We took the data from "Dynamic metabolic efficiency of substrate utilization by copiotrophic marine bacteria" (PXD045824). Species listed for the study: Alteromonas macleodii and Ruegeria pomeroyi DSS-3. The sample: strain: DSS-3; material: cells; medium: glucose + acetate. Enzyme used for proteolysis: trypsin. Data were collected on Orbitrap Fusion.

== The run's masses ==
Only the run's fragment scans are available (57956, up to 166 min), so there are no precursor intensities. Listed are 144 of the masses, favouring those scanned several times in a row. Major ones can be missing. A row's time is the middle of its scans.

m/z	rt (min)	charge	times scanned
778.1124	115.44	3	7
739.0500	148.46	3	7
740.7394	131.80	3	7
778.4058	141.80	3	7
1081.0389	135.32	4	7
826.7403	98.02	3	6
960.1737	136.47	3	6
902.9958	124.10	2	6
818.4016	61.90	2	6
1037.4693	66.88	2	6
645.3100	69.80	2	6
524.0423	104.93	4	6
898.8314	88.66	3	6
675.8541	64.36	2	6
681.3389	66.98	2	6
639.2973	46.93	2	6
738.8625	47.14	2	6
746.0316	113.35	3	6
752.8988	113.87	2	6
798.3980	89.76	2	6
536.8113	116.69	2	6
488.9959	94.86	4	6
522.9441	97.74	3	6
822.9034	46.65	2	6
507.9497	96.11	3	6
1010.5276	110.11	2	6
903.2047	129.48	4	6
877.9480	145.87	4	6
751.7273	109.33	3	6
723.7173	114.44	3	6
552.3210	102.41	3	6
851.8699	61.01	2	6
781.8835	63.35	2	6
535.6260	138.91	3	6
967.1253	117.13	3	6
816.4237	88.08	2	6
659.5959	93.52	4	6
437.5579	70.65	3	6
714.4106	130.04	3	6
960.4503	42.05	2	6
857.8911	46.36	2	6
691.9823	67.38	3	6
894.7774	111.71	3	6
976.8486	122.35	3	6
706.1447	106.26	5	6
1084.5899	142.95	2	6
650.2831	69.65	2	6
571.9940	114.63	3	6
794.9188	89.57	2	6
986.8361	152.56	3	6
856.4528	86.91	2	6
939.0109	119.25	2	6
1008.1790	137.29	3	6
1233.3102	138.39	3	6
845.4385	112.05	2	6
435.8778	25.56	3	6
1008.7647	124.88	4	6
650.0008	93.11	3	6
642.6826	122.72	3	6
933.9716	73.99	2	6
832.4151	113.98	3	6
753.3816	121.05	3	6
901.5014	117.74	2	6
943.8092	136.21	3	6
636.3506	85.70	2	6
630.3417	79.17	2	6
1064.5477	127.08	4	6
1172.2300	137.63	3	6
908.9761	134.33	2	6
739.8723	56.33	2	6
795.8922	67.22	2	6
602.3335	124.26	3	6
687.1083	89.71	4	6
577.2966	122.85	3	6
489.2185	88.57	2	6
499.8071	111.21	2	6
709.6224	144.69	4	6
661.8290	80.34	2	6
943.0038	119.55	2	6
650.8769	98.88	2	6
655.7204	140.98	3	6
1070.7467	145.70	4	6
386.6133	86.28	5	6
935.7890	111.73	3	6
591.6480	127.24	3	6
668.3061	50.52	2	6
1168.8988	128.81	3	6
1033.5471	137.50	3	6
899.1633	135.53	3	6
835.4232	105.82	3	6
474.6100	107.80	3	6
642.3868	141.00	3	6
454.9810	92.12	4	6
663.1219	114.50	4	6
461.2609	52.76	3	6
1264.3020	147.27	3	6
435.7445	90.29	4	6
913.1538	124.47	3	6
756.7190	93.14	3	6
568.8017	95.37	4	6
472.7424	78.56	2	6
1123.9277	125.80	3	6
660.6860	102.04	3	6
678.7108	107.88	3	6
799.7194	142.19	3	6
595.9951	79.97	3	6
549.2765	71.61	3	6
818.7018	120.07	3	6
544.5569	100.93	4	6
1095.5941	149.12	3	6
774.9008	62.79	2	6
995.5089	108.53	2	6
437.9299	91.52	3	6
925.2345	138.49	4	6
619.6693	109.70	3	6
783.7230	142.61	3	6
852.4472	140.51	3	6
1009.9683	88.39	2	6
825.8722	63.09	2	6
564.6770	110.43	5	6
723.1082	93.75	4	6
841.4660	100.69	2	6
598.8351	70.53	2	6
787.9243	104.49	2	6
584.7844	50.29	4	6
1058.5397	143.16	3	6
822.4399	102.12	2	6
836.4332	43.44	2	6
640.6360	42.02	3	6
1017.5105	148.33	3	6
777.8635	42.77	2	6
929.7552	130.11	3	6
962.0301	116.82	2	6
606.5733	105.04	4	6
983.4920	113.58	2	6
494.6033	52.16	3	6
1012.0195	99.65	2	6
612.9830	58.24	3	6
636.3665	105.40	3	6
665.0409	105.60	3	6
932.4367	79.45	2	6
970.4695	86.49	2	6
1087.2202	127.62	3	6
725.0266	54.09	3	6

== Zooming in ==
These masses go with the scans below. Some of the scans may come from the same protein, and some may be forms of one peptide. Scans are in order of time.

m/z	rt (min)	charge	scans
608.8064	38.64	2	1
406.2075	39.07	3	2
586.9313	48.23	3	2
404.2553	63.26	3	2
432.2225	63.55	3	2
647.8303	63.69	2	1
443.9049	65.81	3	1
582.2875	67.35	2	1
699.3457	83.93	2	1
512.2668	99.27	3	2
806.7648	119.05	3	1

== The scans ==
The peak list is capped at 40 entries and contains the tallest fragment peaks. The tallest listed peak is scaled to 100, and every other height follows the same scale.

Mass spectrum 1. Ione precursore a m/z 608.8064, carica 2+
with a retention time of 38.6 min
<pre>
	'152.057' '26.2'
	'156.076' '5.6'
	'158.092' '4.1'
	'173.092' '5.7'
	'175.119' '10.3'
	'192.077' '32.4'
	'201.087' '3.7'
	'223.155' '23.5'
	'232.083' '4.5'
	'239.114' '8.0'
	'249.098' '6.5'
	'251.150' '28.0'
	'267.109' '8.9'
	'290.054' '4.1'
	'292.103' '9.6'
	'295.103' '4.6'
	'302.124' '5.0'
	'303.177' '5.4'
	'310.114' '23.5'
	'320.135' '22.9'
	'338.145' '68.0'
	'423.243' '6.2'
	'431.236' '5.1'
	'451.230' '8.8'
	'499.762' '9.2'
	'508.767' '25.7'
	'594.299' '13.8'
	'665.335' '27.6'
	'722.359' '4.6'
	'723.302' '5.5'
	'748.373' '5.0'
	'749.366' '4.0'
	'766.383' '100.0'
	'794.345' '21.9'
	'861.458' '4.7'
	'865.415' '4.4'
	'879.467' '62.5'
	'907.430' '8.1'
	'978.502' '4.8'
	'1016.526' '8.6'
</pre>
Likeliest peptide: AEHLTAYQGAR
Confidence: 0.99
Fragment assignments:
<pre>
	'152.057' '26.2' [?]
	'156.076' '5.6' [?]
	'158.092' '4.1' [y1-NH3]
	'173.092' '5.7' [a2]
	'175.119' '10.3' [y1]
	'192.077' '32.4' [?]
	'201.087' '3.7' [b2]
	'223.155' '23.5' [internal-HL-CO]
	'232.083' '4.5' [?]
	'239.114' '8.0' [internal-EH-CO]
	'249.098' '6.5' [internal-EH-H2O]
	'251.150' '28.0' [internal-HL]
	'267.109' '8.9' [internal-EH]
	'290.054' '4.1' [?]
	'292.103' '9.6' [?]
	'295.103' '4.6' [?]
	'302.124' '5.0' [?]
	'303.177' '5.4' [y3]
	'310.114' '23.5' [?]
	'320.135' '22.9' [b3-H2O]
	'338.145' '68.0' [b3]
	'423.243' '6.2' [?]
	'431.236' '5.1' [y4]
	'451.230' '8.8' [b4]
	'499.762' '9.2' [y9-H2O²⁺]
	'508.767' '25.7' [y9²⁺]
	'594.299' '13.8' [y5]
	'665.335' '27.6' [y6]
	'722.359' '4.6' [?]
	'723.302' '5.5' [?]
	'748.373' '5.0' [y7-H2O]
	'749.366' '4.0' [?]
	'766.383' '100.0' [y7]
	'794.345' '21.9' [?]
	'861.458' '4.7' [y8-H2O]
	'865.415' '4.4' [?]
	'879.467' '62.5' [y8]
	'907.430' '8.1' [?]
	'978.502' '4.8' [?]
	'1016.526' '8.6' [y9]
</pre>

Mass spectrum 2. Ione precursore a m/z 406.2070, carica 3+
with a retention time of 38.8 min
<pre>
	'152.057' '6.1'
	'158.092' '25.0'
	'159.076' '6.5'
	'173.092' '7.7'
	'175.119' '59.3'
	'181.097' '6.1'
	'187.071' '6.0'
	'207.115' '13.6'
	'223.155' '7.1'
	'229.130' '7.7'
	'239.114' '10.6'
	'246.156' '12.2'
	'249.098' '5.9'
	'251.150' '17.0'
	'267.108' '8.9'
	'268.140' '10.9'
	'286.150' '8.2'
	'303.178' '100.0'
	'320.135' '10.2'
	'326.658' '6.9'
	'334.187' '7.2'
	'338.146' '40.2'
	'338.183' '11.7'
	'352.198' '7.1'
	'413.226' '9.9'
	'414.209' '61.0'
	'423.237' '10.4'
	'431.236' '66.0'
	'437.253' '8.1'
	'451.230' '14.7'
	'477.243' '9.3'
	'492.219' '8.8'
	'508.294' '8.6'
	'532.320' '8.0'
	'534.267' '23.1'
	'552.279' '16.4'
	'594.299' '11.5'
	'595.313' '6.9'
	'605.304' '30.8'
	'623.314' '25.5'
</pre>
The same neutral mass as scan 1, at another charge and at about the same time. Shared peaks include that scan's b3, b4, y1, y3, y4 and y5.
Likeliest peptide: AEHLTAYQGAR
Confidence: 0.99
Fragment assignments:
<pre>
	'152.057' '6.1' [?]
	'158.092' '25.0' [y1-NH3]
	'159.076' '6.5' [?]
	'173.092' '7.7' [a2]
	'175.119' '59.3' [y1]
	'181.097' '6.1' [?]
	'187.071' '6.0' [?]
	'207.115' '13.6' [?]
	'223.155' '7.1' [internal-HL-CO]
	'229.130' '7.7' [y2-NH3]
	'239.114' '10.6' [internal-EH-CO]
	'246.156' '12.2' [y2]
	'249.098' '5.9' [internal-EH-H2O]
	'251.150' '17.0' [internal-HL]
	'267.108' '8.9' [internal-EH]
	'268.140' '10.9' [?]
	'286.150' '8.2' [y3-NH3]
	'303.178' '100.0' [y3]
	'320.135' '10.2' [b3-H2O]
	'326.658' '6.9' [?]
	'334.187' '7.2' [internal-HLT-H2O]
	'338.146' '40.2' [b3]
	'338.183' '11.7' [?]
	'352.198' '7.1' [internal-HLT]
	'413.226' '9.9' [y4-H2O]
	'414.209' '61.0' [y4-NH3]
	'423.237' '10.4' [a4]
	'431.236' '66.0' [y4]
	'437.253' '8.1' [?]
	'451.230' '14.7' [b4]
	'477.243' '9.3' [?]
	'492.219' '8.8' [?]
	'508.294' '8.6' [?]
	'532.320' '8.0' [?]
	'534.267' '23.1' [b5-H2O]
	'552.279' '16.4' [b5]
	'594.299' '11.5' [y5]
	'595.313' '6.9' [?]
	'605.304' '30.8' [b6-H2O]
	'623.314' '25.5' [b6]
</pre>

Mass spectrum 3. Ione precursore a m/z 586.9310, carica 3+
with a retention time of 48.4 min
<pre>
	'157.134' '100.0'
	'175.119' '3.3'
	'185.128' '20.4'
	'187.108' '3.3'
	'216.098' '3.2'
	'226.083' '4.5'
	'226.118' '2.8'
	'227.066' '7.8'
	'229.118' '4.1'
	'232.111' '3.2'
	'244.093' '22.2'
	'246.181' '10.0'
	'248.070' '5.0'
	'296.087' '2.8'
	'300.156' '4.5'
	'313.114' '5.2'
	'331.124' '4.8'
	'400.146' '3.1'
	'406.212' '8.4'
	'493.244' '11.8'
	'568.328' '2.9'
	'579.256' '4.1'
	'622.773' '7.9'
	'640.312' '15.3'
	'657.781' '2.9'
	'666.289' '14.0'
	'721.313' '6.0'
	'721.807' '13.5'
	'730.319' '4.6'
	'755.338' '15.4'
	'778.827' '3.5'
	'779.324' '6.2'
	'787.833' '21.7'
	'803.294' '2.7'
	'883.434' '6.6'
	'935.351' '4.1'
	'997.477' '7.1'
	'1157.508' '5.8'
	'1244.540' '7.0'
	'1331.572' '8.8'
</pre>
Likeliest peptide: AIDQSSC(cam)NKDFSC(cam)VK
Confidence: 0.99
Fragment assignments:
<pre>
	'157.134' '100.0' [a2]
	'175.119' '3.3' [?]
	'185.128' '20.4' [b2]
	'187.108' '3.3' [?]
	'216.098' '3.2' [internal-QS]
	'226.083' '4.5' [?]
	'226.118' '2.8' [?]
	'227.066' '7.8' [?]
	'229.118' '4.1' [internal-ID]
	'232.111' '3.2' [?]
	'244.093' '22.2' [internal-DQ]
	'246.181' '10.0' [y2]
	'248.070' '5.0' [internal-SC(cam)]
	'296.087' '2.8' [?]
	'300.156' '4.5' [b3]
	'313.114' '5.2' [internal-DQS-H2O]
	'331.124' '4.8' [internal-DQS]
	'400.146' '3.1' [?]
	'406.212' '8.4' [y3]
	'493.244' '11.8' [y4]
	'568.328' '2.9' [?]
	'579.256' '4.1' [y9²⁺]
	'622.773' '7.9' [y10²⁺]
	'640.312' '15.3' [y5]
	'657.781' '2.9' [y11-NH3²⁺]
	'666.289' '14.0' [y11²⁺]
	'721.313' '6.0' [y12-H2O²⁺]
	'721.807' '13.5' [y12-NH3²⁺]
	'730.319' '4.6' [y12²⁺]
	'755.338' '15.4' [y6]
	'778.827' '3.5' [y13-H2O²⁺]
	'779.324' '6.2' [y13-NH3²⁺]
	'787.833' '21.7' [y13²⁺]
	'803.294' '2.7' [?]
	'883.434' '6.6' [y7]
	'935.351' '4.1' [?]
	'997.477' '7.1' [y8]
	'1157.508' '5.8' [y9]
	'1244.540' '7.0' [y10]
	'1331.572' '8.8' [y11]
</pre>

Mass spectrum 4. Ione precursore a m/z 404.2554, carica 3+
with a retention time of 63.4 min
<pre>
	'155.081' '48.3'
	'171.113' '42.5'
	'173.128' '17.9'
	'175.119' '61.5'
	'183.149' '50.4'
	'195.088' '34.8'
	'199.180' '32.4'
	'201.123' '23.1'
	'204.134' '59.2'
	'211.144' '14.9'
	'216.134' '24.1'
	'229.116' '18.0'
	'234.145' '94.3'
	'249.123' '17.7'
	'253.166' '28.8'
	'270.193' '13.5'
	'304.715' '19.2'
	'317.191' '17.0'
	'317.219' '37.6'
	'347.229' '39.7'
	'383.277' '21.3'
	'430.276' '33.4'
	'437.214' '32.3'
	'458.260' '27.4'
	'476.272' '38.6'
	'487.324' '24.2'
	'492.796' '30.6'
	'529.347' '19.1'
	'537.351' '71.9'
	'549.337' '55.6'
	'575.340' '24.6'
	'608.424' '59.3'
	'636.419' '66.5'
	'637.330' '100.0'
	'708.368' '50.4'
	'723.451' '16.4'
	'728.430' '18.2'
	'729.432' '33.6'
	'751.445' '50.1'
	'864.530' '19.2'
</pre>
Likeliest peptide: LIRPGVVELSK
Confidence: 0.99
Fragment assignments:
<pre>
	'155.081' '48.3' [?]
	'171.113' '42.5' [?]
	'173.128' '17.9' [?]
	'175.119' '61.5' [?]
	'183.149' '50.4' [?]
	'195.088' '34.8' [?]
	'199.180' '32.4' [a2]
	'201.123' '23.1' [?]
	'204.134' '59.2' [?]
	'211.144' '14.9' [?]
	'216.134' '24.1' [y2-H2O]
	'229.116' '18.0' [?]
	'234.145' '94.3' [y2]
	'249.123' '17.7' [?]
	'253.166' '28.8' [?]
	'270.193' '13.5' [?]
	'304.715' '19.2' [?]
	'317.191' '17.0' [?]
	'317.219' '37.6' [?]
	'347.229' '39.7' [y3]
	'383.277' '21.3' [b3]
	'430.276' '33.4' [?]
	'437.214' '32.3' [?]
	'458.260' '27.4' [y4-H2O]
	'476.272' '38.6' [y4]
	'487.324' '24.2' [?]
	'492.796' '30.6' [y9²⁺]
	'529.347' '19.1' [?]
	'537.351' '71.9' [b5]
	'549.337' '55.6' [y10²⁺]
	'575.340' '24.6' [y5]
	'608.424' '59.3' [a6]
	'636.419' '66.5' [b6]
	'637.330' '100.0' [?]
	'708.368' '50.4' [?]
	'723.451' '16.4' [?]
	'728.430' '18.2' [?]
	'729.432' '33.6' [?]
	'751.445' '50.1' [?]
	'864.530' '19.2' [b8]
</pre>

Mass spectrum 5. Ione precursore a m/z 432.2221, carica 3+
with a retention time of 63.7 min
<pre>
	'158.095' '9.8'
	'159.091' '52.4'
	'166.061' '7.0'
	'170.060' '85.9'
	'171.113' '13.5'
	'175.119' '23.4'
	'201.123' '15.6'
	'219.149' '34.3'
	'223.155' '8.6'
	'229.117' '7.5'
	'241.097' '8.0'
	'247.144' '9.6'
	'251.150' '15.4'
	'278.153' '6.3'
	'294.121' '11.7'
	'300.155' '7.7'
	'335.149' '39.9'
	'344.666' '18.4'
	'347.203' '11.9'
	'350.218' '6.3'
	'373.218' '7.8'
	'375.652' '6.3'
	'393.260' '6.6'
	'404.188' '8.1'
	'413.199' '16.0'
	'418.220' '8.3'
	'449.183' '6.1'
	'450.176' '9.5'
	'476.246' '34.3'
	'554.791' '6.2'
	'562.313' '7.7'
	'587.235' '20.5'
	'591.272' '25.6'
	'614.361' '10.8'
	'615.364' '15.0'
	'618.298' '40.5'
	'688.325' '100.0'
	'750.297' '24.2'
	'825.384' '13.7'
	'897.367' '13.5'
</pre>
Likeliest peptide: WAVLHPDEATR
Confidence: 0.99
Fragment assignments:
<pre>
	'158.095' '9.8' [?]
	'159.091' '52.4' [imm. W]
	'166.061' '7.0' [?]
	'170.060' '85.9' [?]
	'171.113' '13.5' [internal-AV]
	'175.119' '23.4' [y1]
	'201.123' '15.6' [?]
	'219.149' '34.3' [?]
	'223.155' '8.6' [internal-LH-CO]
	'229.117' '7.5' [?]
	'241.097' '8.0' [?]
	'247.144' '9.6' [?]
	'251.150' '15.4' [internal-LH]
	'278.153' '6.3' [?]
	'294.121' '11.7' [?]
	'300.155' '7.7' [?]
	'335.149' '39.9' [?]
	'344.666' '18.4' [y6²⁺]
	'347.203' '11.9' [y3]
	'350.218' '6.3' [internal-VLH]
	'373.218' '7.8' [?]
	'375.652' '6.3' [?]
	'393.260' '6.6' [?]
	'404.188' '8.1' [y7-H2O²⁺]
	'413.199' '16.0' [y7²⁺]
	'418.220' '8.3' [?]
	'449.183' '6.1' [?]
	'450.176' '9.5' [?]
	'476.246' '34.3' [y4]
	'554.791' '6.2' [y10²⁺]
	'562.313' '7.7' [?]
	'587.235' '20.5' [?]
	'591.272' '25.6' [y5]
	'614.361' '10.8' [?]
	'615.364' '15.0' [?]
	'618.298' '40.5' [?]
	'688.325' '100.0' [y6]
	'750.297' '24.2' [?]
	'825.384' '13.7' [y7]
	'897.367' '13.5' [?]
</pre>

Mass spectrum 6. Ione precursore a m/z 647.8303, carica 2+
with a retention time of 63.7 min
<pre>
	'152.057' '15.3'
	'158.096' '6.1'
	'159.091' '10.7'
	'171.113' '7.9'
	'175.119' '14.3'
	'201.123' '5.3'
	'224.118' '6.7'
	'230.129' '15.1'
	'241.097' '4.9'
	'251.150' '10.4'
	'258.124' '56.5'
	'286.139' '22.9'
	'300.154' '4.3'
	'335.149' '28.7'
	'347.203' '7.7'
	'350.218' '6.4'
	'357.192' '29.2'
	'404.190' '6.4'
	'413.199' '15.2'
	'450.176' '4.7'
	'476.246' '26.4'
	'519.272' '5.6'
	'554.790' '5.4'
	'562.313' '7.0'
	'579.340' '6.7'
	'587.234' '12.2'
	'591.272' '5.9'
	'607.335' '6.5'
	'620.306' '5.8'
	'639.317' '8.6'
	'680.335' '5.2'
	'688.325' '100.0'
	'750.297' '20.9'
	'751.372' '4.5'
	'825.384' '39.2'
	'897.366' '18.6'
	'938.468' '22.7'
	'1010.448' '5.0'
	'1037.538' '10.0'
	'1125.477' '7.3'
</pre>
The same neutral mass as scan 5, in a different charge state and at about the same time. Shared peaks include scan 5's y1, y3, y4, y5, y6, y7, y7²⁺ and y10²⁺.
Likeliest peptide: WAVLHPDEATR
Confidence: 0.99
Fragment assignments:
<pre>
	'152.057' '15.3' [?]
	'158.096' '6.1' [?]
	'159.091' '10.7' [imm. W]
	'171.113' '7.9' [internal-AV]
	'175.119' '14.3' [y1]
	'201.123' '5.3' [?]
	'224.118' '6.7' [?]
	'230.129' '15.1' [a2]
	'241.097' '4.9' [?]
	'251.150' '10.4' [internal-LH]
	'258.124' '56.5' [b2]
	'286.139' '22.9' [?]
	'300.154' '4.3' [?]
	'335.149' '28.7' [?]
	'347.203' '7.7' [y3]
	'350.218' '6.4' [internal-VLH]
	'357.192' '29.2' [b3]
	'404.190' '6.4' [y7-H2O²⁺]
	'413.199' '15.2' [y7²⁺]
	'450.176' '4.7' [?]
	'476.246' '26.4' [y4]
	'519.272' '5.6' [y9²⁺]
	'554.790' '5.4' [y10²⁺]
	'562.313' '7.0' [?]
	'579.340' '6.7' [a5]
	'587.234' '12.2' [?]
	'591.272' '5.9' [y5]
	'607.335' '6.5' [b5]
	'620.306' '5.8' [?]
	'639.317' '8.6' [p-NH3²⁺]
	'680.335' '5.2' [?]
	'688.325' '100.0' [y6]
	'750.297' '20.9' [?]
	'751.372' '4.5' [?]
	'825.384' '39.2' [y7]
	'897.366' '18.6' [?]
	'938.468' '22.7' [y8]
	'1010.448' '5.0' [?]
	'1037.538' '10.0' [y9]
	'1125.477' '7.3' [?]
</pre>

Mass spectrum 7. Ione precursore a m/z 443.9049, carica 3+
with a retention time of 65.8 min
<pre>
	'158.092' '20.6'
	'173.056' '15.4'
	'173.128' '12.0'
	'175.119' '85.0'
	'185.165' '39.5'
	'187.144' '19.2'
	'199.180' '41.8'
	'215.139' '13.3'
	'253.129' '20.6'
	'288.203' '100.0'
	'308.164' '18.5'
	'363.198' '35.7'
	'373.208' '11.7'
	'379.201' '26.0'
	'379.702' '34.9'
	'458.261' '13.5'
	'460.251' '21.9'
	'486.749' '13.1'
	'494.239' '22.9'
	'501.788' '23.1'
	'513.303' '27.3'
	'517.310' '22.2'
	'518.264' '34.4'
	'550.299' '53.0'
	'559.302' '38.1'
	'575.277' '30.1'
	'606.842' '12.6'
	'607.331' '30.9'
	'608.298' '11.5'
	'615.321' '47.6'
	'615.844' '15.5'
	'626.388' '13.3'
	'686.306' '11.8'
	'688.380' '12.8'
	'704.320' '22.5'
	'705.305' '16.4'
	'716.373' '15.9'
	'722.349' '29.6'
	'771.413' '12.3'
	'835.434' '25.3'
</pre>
Likeliest peptide: KLVDGIEDGDLR
Confidence: 0.99
Fragment assignments:
<pre>
	'158.092' '20.6' [y1-NH3]
	'173.056' '15.4' [?]
	'173.128' '12.0' [?]
	'175.119' '85.0' [y1]
	'185.165' '39.5' [?]
	'187.144' '19.2' [?]
	'199.180' '41.8' [?]
	'215.139' '13.3' [?]
	'253.129' '20.6' [?]
	'288.203' '100.0' [y2]
	'308.164' '18.5' [?]
	'363.198' '35.7' [?]
	'373.208' '11.7' [?]
	'379.201' '26.0' [?]
	'379.702' '34.9' [?]
	'458.261' '13.5' [?]
	'460.251' '21.9' [y4]
	'486.749' '13.1' [?]
	'494.239' '22.9' [?]
	'501.788' '23.1' [?]
	'513.303' '27.3' [b5]
	'517.310' '22.2' [?]
	'518.264' '34.4' [?]
	'550.299' '53.0' [?]
	'559.302' '38.1' [?]
	'575.277' '30.1' [y5]
	'606.842' '12.6' [?]
	'607.331' '30.9' [?]
	'608.298' '11.5' [?]
	'615.321' '47.6' [?]
	'615.844' '15.5' [?]
	'626.388' '13.3' [b6]
	'686.306' '11.8' [y6-H2O]
	'688.380' '12.8' [?]
	'704.320' '22.5' [y6]
	'705.305' '16.4' [?]
	'716.373' '15.9' [?]
	'722.349' '29.6' [?]
	'771.413' '12.3' [?]
	'835.434' '25.3' [?]
</pre>

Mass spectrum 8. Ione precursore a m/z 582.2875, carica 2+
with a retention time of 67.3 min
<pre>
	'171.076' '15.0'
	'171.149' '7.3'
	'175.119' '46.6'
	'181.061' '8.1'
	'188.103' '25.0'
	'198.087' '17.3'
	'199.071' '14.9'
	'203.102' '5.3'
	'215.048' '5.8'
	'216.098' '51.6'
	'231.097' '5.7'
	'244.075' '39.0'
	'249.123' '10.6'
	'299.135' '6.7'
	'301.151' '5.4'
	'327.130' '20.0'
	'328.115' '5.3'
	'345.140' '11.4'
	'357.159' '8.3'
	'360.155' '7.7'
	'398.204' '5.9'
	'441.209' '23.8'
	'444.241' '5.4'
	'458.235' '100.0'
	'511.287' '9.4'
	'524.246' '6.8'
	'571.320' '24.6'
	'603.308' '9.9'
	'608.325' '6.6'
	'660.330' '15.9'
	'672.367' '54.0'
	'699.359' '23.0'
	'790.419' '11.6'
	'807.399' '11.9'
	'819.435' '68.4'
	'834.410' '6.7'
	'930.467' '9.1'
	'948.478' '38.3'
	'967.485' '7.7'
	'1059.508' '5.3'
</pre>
Likeliest peptide: NTEFTIPADR
Confidence: 0.99
Fragment assignments:
<pre>
	'171.076' '15.0' [?]
	'171.149' '7.3' [?]
	'175.119' '46.6' [y1]
	'181.061' '8.1' [?]
	'188.103' '25.0' [a2]
	'198.087' '17.3' [b2-H2O]
	'199.071' '14.9' [b2-NH3]
	'203.102' '5.3' [internal-TE-CO]
	'215.048' '5.8' [?]
	'216.098' '51.6' [b2]
	'231.097' '5.7' [internal-TE]
	'244.075' '39.0' [?]
	'249.123' '10.6' [internal-FT]
	'299.135' '6.7' [?]
	'301.151' '5.4' [?]
	'327.130' '20.0' [b3-H2O]
	'328.115' '5.3' [b3-NH3]
	'345.140' '11.4' [b3]
	'357.159' '8.3' [?]
	'360.155' '7.7' [?]
	'398.204' '5.9' [?]
	'441.209' '23.8' [y4-NH3]
	'444.241' '5.4' [?]
	'458.235' '100.0' [y4]
	'511.287' '9.4' [?]
	'524.246' '6.8' [?]
	'571.320' '24.6' [y5]
	'603.308' '9.9' [?]
	'608.325' '6.6' [?]
	'660.330' '15.9' [?]
	'672.367' '54.0' [y6]
	'699.359' '23.0' [?]
	'790.419' '11.6' [?]
	'807.399' '11.9' [?]
	'819.435' '68.4' [y7]
	'834.410' '6.7' [?]
	'930.467' '9.1' [y8-H2O]
	'948.478' '38.3' [y8]
	'967.485' '7.7' [?]
	'1059.508' '5.3' [?]
</pre>

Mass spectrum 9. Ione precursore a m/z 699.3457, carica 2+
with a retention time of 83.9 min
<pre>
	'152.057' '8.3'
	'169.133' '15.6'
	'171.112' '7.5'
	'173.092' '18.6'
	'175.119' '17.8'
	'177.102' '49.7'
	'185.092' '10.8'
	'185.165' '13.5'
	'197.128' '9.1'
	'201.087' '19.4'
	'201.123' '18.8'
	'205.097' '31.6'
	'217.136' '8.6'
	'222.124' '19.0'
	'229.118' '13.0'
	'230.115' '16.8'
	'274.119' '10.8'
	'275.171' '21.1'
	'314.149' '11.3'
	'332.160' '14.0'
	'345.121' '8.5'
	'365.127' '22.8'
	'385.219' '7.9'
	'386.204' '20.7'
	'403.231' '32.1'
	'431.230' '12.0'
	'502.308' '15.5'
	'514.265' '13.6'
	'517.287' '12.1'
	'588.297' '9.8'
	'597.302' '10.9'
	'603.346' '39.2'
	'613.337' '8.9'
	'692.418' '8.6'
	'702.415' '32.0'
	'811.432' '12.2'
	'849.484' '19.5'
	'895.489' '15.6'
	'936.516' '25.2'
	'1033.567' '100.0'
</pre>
Likeliest peptide: GFC(cam)PSFVTVQGAK
Confidence: 0.99
Fragment assignments:
<pre>
	'152.057' '8.3' [?]
	'169.133' '15.6' [?]
	'171.112' '7.5' [?]
	'173.092' '18.6' [?]
	'175.119' '17.8' [?]
	'177.102' '49.7' [a2]
	'185.092' '10.8' [internal-PS]
	'185.165' '13.5' [?]
	'197.128' '9.1' [?]
	'201.087' '19.4' [?]
	'201.123' '18.8' [y2-NH3]
	'205.097' '31.6' [b2]
	'217.136' '8.6' [?]
	'222.124' '19.0' [?]
	'229.118' '13.0' [?]
	'230.115' '16.8' [?]
	'274.119' '10.8' [?]
	'275.171' '21.1' [y3]
	'314.149' '11.3' [internal-PSF-H2O]
	'332.160' '14.0' [internal-PSF]
	'345.121' '8.5' [internal-C(cam)PS]
	'365.127' '22.8' [b3]
	'385.219' '7.9' [y4-H2O]
	'386.204' '20.7' [y4-NH3]
	'403.231' '32.1' [y4]
	'431.230' '12.0' [internal-PSFV]
	'502.308' '15.5' [?]
	'514.265' '13.6' [?]
	'517.287' '12.1' [y10²⁺]
	'588.297' '9.8' [y11-H2O²⁺]
	'597.302' '10.9' [y11²⁺]
	'603.346' '39.2' [y6]
	'613.337' '8.9' [?]
	'692.418' '8.6' [?]
	'702.415' '32.0' [y7]
	'811.432' '12.2' [?]
	'849.484' '19.5' [y8]
	'895.489' '15.6' [?]
	'936.516' '25.2' [y9]
	'1033.567' '100.0' [y10]
</pre>

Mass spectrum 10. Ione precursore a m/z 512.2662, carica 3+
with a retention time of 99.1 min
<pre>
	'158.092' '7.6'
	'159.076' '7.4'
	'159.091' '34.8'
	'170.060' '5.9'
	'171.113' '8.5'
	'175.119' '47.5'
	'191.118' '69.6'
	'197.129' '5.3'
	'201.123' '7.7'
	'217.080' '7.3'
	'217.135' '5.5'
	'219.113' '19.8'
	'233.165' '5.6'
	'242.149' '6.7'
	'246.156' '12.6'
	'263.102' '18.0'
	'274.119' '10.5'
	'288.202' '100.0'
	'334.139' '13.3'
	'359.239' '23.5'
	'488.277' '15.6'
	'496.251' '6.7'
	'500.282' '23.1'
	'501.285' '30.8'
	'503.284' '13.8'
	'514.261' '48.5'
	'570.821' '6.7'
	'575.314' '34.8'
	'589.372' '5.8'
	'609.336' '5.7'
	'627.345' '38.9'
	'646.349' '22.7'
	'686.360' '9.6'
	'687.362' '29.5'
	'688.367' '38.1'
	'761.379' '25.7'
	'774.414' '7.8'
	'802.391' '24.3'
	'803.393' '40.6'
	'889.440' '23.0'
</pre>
Likeliest peptide: ERLDLFDASELAR
Confidence: 0.99
Fragment assignments:
<pre>
	'158.092' '7.6' [y1-NH3]
	'159.076' '7.4' [internal-AS]
	'159.091' '34.8' [?]
	'170.060' '5.9' [?]
	'171.113' '8.5' [?]
	'175.119' '47.5' [y1]
	'191.118' '69.6' [b3-H2O²⁺]
	'197.129' '5.3' [?]
	'201.123' '7.7' [?]
	'217.080' '7.3' [internal-SE]
	'217.135' '5.5' [?]
	'219.113' '19.8' [?]
	'233.165' '5.6' [?]
	'242.149' '6.7' [?]
	'246.156' '12.6' [y2]
	'263.102' '18.0' [internal-FD]
	'274.119' '10.5' [?]
	'288.202' '100.0' [?]
	'334.139' '13.3' [internal-FDA]
	'359.239' '23.5' [y3]
	'488.277' '15.6' [y4]
	'496.251' '6.7' [b4-H2O]
	'500.282' '23.1' [?]
	'501.285' '30.8' [?]
	'503.284' '13.8' [?]
	'514.261' '48.5' [b4]
	'570.821' '6.7' [?]
	'575.314' '34.8' [y5]
	'589.372' '5.8' [?]
	'609.336' '5.7' [b5-H2O]
	'627.345' '38.9' [b5]
	'646.349' '22.7' [y6]
	'686.360' '9.6' [?]
	'687.362' '29.5' [?]
	'688.367' '38.1' [?]
	'761.379' '25.7' [y7]
	'774.414' '7.8' [b6]
	'802.391' '24.3' [?]
	'803.393' '40.6' [?]
	'889.440' '23.0' [b7]
</pre>

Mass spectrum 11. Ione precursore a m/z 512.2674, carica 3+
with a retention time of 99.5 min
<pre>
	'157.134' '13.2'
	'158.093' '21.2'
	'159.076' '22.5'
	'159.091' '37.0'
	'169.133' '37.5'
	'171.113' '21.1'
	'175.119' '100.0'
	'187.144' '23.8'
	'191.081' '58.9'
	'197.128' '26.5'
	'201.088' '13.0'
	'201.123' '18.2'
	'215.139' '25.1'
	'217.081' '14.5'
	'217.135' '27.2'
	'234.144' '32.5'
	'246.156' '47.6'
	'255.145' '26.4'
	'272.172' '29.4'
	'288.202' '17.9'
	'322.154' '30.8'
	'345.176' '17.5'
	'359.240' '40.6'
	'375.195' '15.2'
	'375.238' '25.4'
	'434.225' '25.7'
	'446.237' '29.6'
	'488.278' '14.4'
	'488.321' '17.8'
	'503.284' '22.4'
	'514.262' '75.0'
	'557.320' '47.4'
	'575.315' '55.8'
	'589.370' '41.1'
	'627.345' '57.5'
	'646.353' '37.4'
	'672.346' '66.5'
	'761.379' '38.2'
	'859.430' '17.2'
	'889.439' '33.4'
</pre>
Same precursor as scan 10 and at about the same time. Recurring here: scan 10's b7, y1, y2, y3, y4, y5, y6 and y7.
Likeliest peptide: ERLDLFDASELAR
Confidence: 0.99
Fragment assignments:
<pre>
	'157.134' '13.2' [?]
	'158.093' '21.2' [y1-NH3]
	'159.076' '22.5' [?]
	'159.091' '37.0' [?]
	'169.133' '37.5' [?]
	'171.113' '21.1' [?]
	'175.119' '100.0' [y1]
	'187.144' '23.8' [?]
	'191.081' '58.9' [?]
	'197.128' '26.5' [?]
	'201.088' '13.0' [?]
	'201.123' '18.2' [?]
	'215.139' '25.1' [?]
	'217.081' '14.5' [?]
	'217.135' '27.2' [?]
	'234.144' '32.5' [?]
	'246.156' '47.6' [y2]
	'255.145' '26.4' [?]
	'272.172' '29.4' [?]
	'288.202' '17.9' [?]
	'322.154' '30.8' [?]
	'345.176' '17.5' [?]
	'359.240' '40.6' [y3]
	'375.195' '15.2' [?]
	'375.238' '25.4' [?]
	'434.225' '25.7' [?]
	'446.237' '29.6' [?]
	'488.278' '14.4' [y4]
	'488.321' '17.8' [?]
	'503.284' '22.4' [?]
	'514.262' '75.0' [b4]
	'557.320' '47.4' [?]
	'575.315' '55.8' [y5]
	'589.370' '41.1' [?]
	'627.345' '57.5' [b5]
	'646.353' '37.4' [y6]
	'672.346' '66.5' [?]
	'761.379' '38.2' [y7]
	'859.430' '17.2' [?]
	'889.439' '33.4' [b7]
</pre>

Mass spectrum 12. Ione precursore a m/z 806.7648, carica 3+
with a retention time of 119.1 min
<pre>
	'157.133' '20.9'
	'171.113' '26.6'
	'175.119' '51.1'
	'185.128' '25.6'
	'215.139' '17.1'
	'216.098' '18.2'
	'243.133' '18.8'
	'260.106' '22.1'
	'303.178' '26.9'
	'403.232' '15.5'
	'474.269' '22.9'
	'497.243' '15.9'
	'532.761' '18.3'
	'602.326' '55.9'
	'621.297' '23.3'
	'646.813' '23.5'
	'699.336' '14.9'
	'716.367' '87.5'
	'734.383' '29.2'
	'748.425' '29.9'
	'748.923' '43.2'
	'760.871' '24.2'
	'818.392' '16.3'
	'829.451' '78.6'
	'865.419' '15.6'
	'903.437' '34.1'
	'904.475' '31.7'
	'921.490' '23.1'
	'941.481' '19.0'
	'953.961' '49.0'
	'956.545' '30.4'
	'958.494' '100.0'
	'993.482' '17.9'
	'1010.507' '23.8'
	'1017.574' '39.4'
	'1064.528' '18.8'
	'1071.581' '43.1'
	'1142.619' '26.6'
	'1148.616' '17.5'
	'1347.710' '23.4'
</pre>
Likeliest peptide: GLLPVSHEAIMQAIELNGAAVER
Confidence: 0.99
Fragment assignments:
<pre>
	'157.133' '20.9' [internal-AI-CO]
	'171.113' '26.6' [b2]
	'175.119' '51.1' [y1]
	'185.128' '25.6' [internal-AI]
	'215.139' '17.1' [internal-IE-CO]
	'216.098' '18.2' [?]
	'243.133' '18.8' [internal-IE]
	'260.106' '22.1' [internal-MQ]
	'303.178' '26.9' [?]
	'403.232' '15.5' [y3]
	'474.269' '22.9' [y4]
	'497.243' '15.9' [?]
	'532.761' '18.3' [?]
	'602.326' '55.9' [y6]
	'621.297' '23.3' [internal-PVSHEA]
	'646.813' '23.5' [?]
	'699.336' '14.9' [y7-NH3]
	'716.367' '87.5' [y7]
	'734.383' '29.2' [?]
	'748.425' '29.9' [?]
	'748.923' '43.2' [?]
	'760.871' '24.2' [?]
	'818.392' '16.3' [?]
	'829.451' '78.6' [y8]
	'865.419' '15.6' [?]
	'903.437' '34.1' [?]
	'904.475' '31.7' [?]
	'921.490' '23.1' [?]
	'941.481' '19.0' [?]
	'953.961' '49.0' [?]
	'956.545' '30.4' [?]
	'958.494' '100.0' [y9]
	'993.482' '17.9' [?]
	'1010.507' '23.8' [y19-H2O²⁺]
	'1017.574' '39.4' [b10]
	'1064.528' '18.8' [?]
	'1071.581' '43.1' [y10]
	'1142.619' '26.6' [y11]
	'1148.616' '17.5' [b11]
	'1347.710' '23.4' [b13]
</pre>

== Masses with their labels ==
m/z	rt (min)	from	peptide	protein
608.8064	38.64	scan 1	AEHLTAYQGAR	Pyruvate ferredoxin/flavodoxin oxidoreductase family protein (Q5LS95)
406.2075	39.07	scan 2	AEHLTAYQGAR	Pyruvate ferredoxin/flavodoxin oxidoreductase family protein (Q5LS95)
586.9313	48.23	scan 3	AIDQSSC(cam)NKDFSC(cam)VK	Pyruvate ferredoxin/flavodoxin oxidoreductase family protein (Q5LS95)
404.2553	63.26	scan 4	LIRPGVVELSK	Pyruvate ferredoxin/flavodoxin oxidoreductase family protein (Q5LS95)
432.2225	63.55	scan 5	WAVLHPDEATR	Pyruvate ferredoxin/flavodoxin oxidoreductase family protein (Q5LS95)
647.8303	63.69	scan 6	WAVLHPDEATR	Pyruvate ferredoxin/flavodoxin oxidoreductase family protein (Q5LS95)
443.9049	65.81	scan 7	KLVDGIEDGDLR	Pyruvate ferredoxin/flavodoxin oxidoreductase family protein (Q5LS95)
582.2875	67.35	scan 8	NTEFTIPADR	Pyruvate ferredoxin/flavodoxin oxidoreductase family protein (Q5LS95)
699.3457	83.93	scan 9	GFC(cam)PSFVTVQGAK	Pyruvate ferredoxin/flavodoxin oxidoreductase family protein (Q5LS95)
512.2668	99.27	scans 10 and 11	ERLDLFDASELAR	Pyruvate ferredoxin/flavodoxin oxidoreductase family protein (Q5LS95)
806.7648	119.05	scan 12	GLLPVSHEAIMQAIELNGAAVER	Pyruvate ferredoxin/flavodoxin oxidoreductase family protein (Q5LS95)

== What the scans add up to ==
- Scans 1, 2, 3, 4, 5, 6, 7, 8, 9, 10, 11 and 12: 9 peptides of Pyruvate ferredoxin/flavodoxin oxidoreductase family protein (SPO1873, Q5LS95). These scans cover residues 662-689, 825-834, 845-857, 878-900, 910-931, 941-951 and 958-969 of its 1139 residues.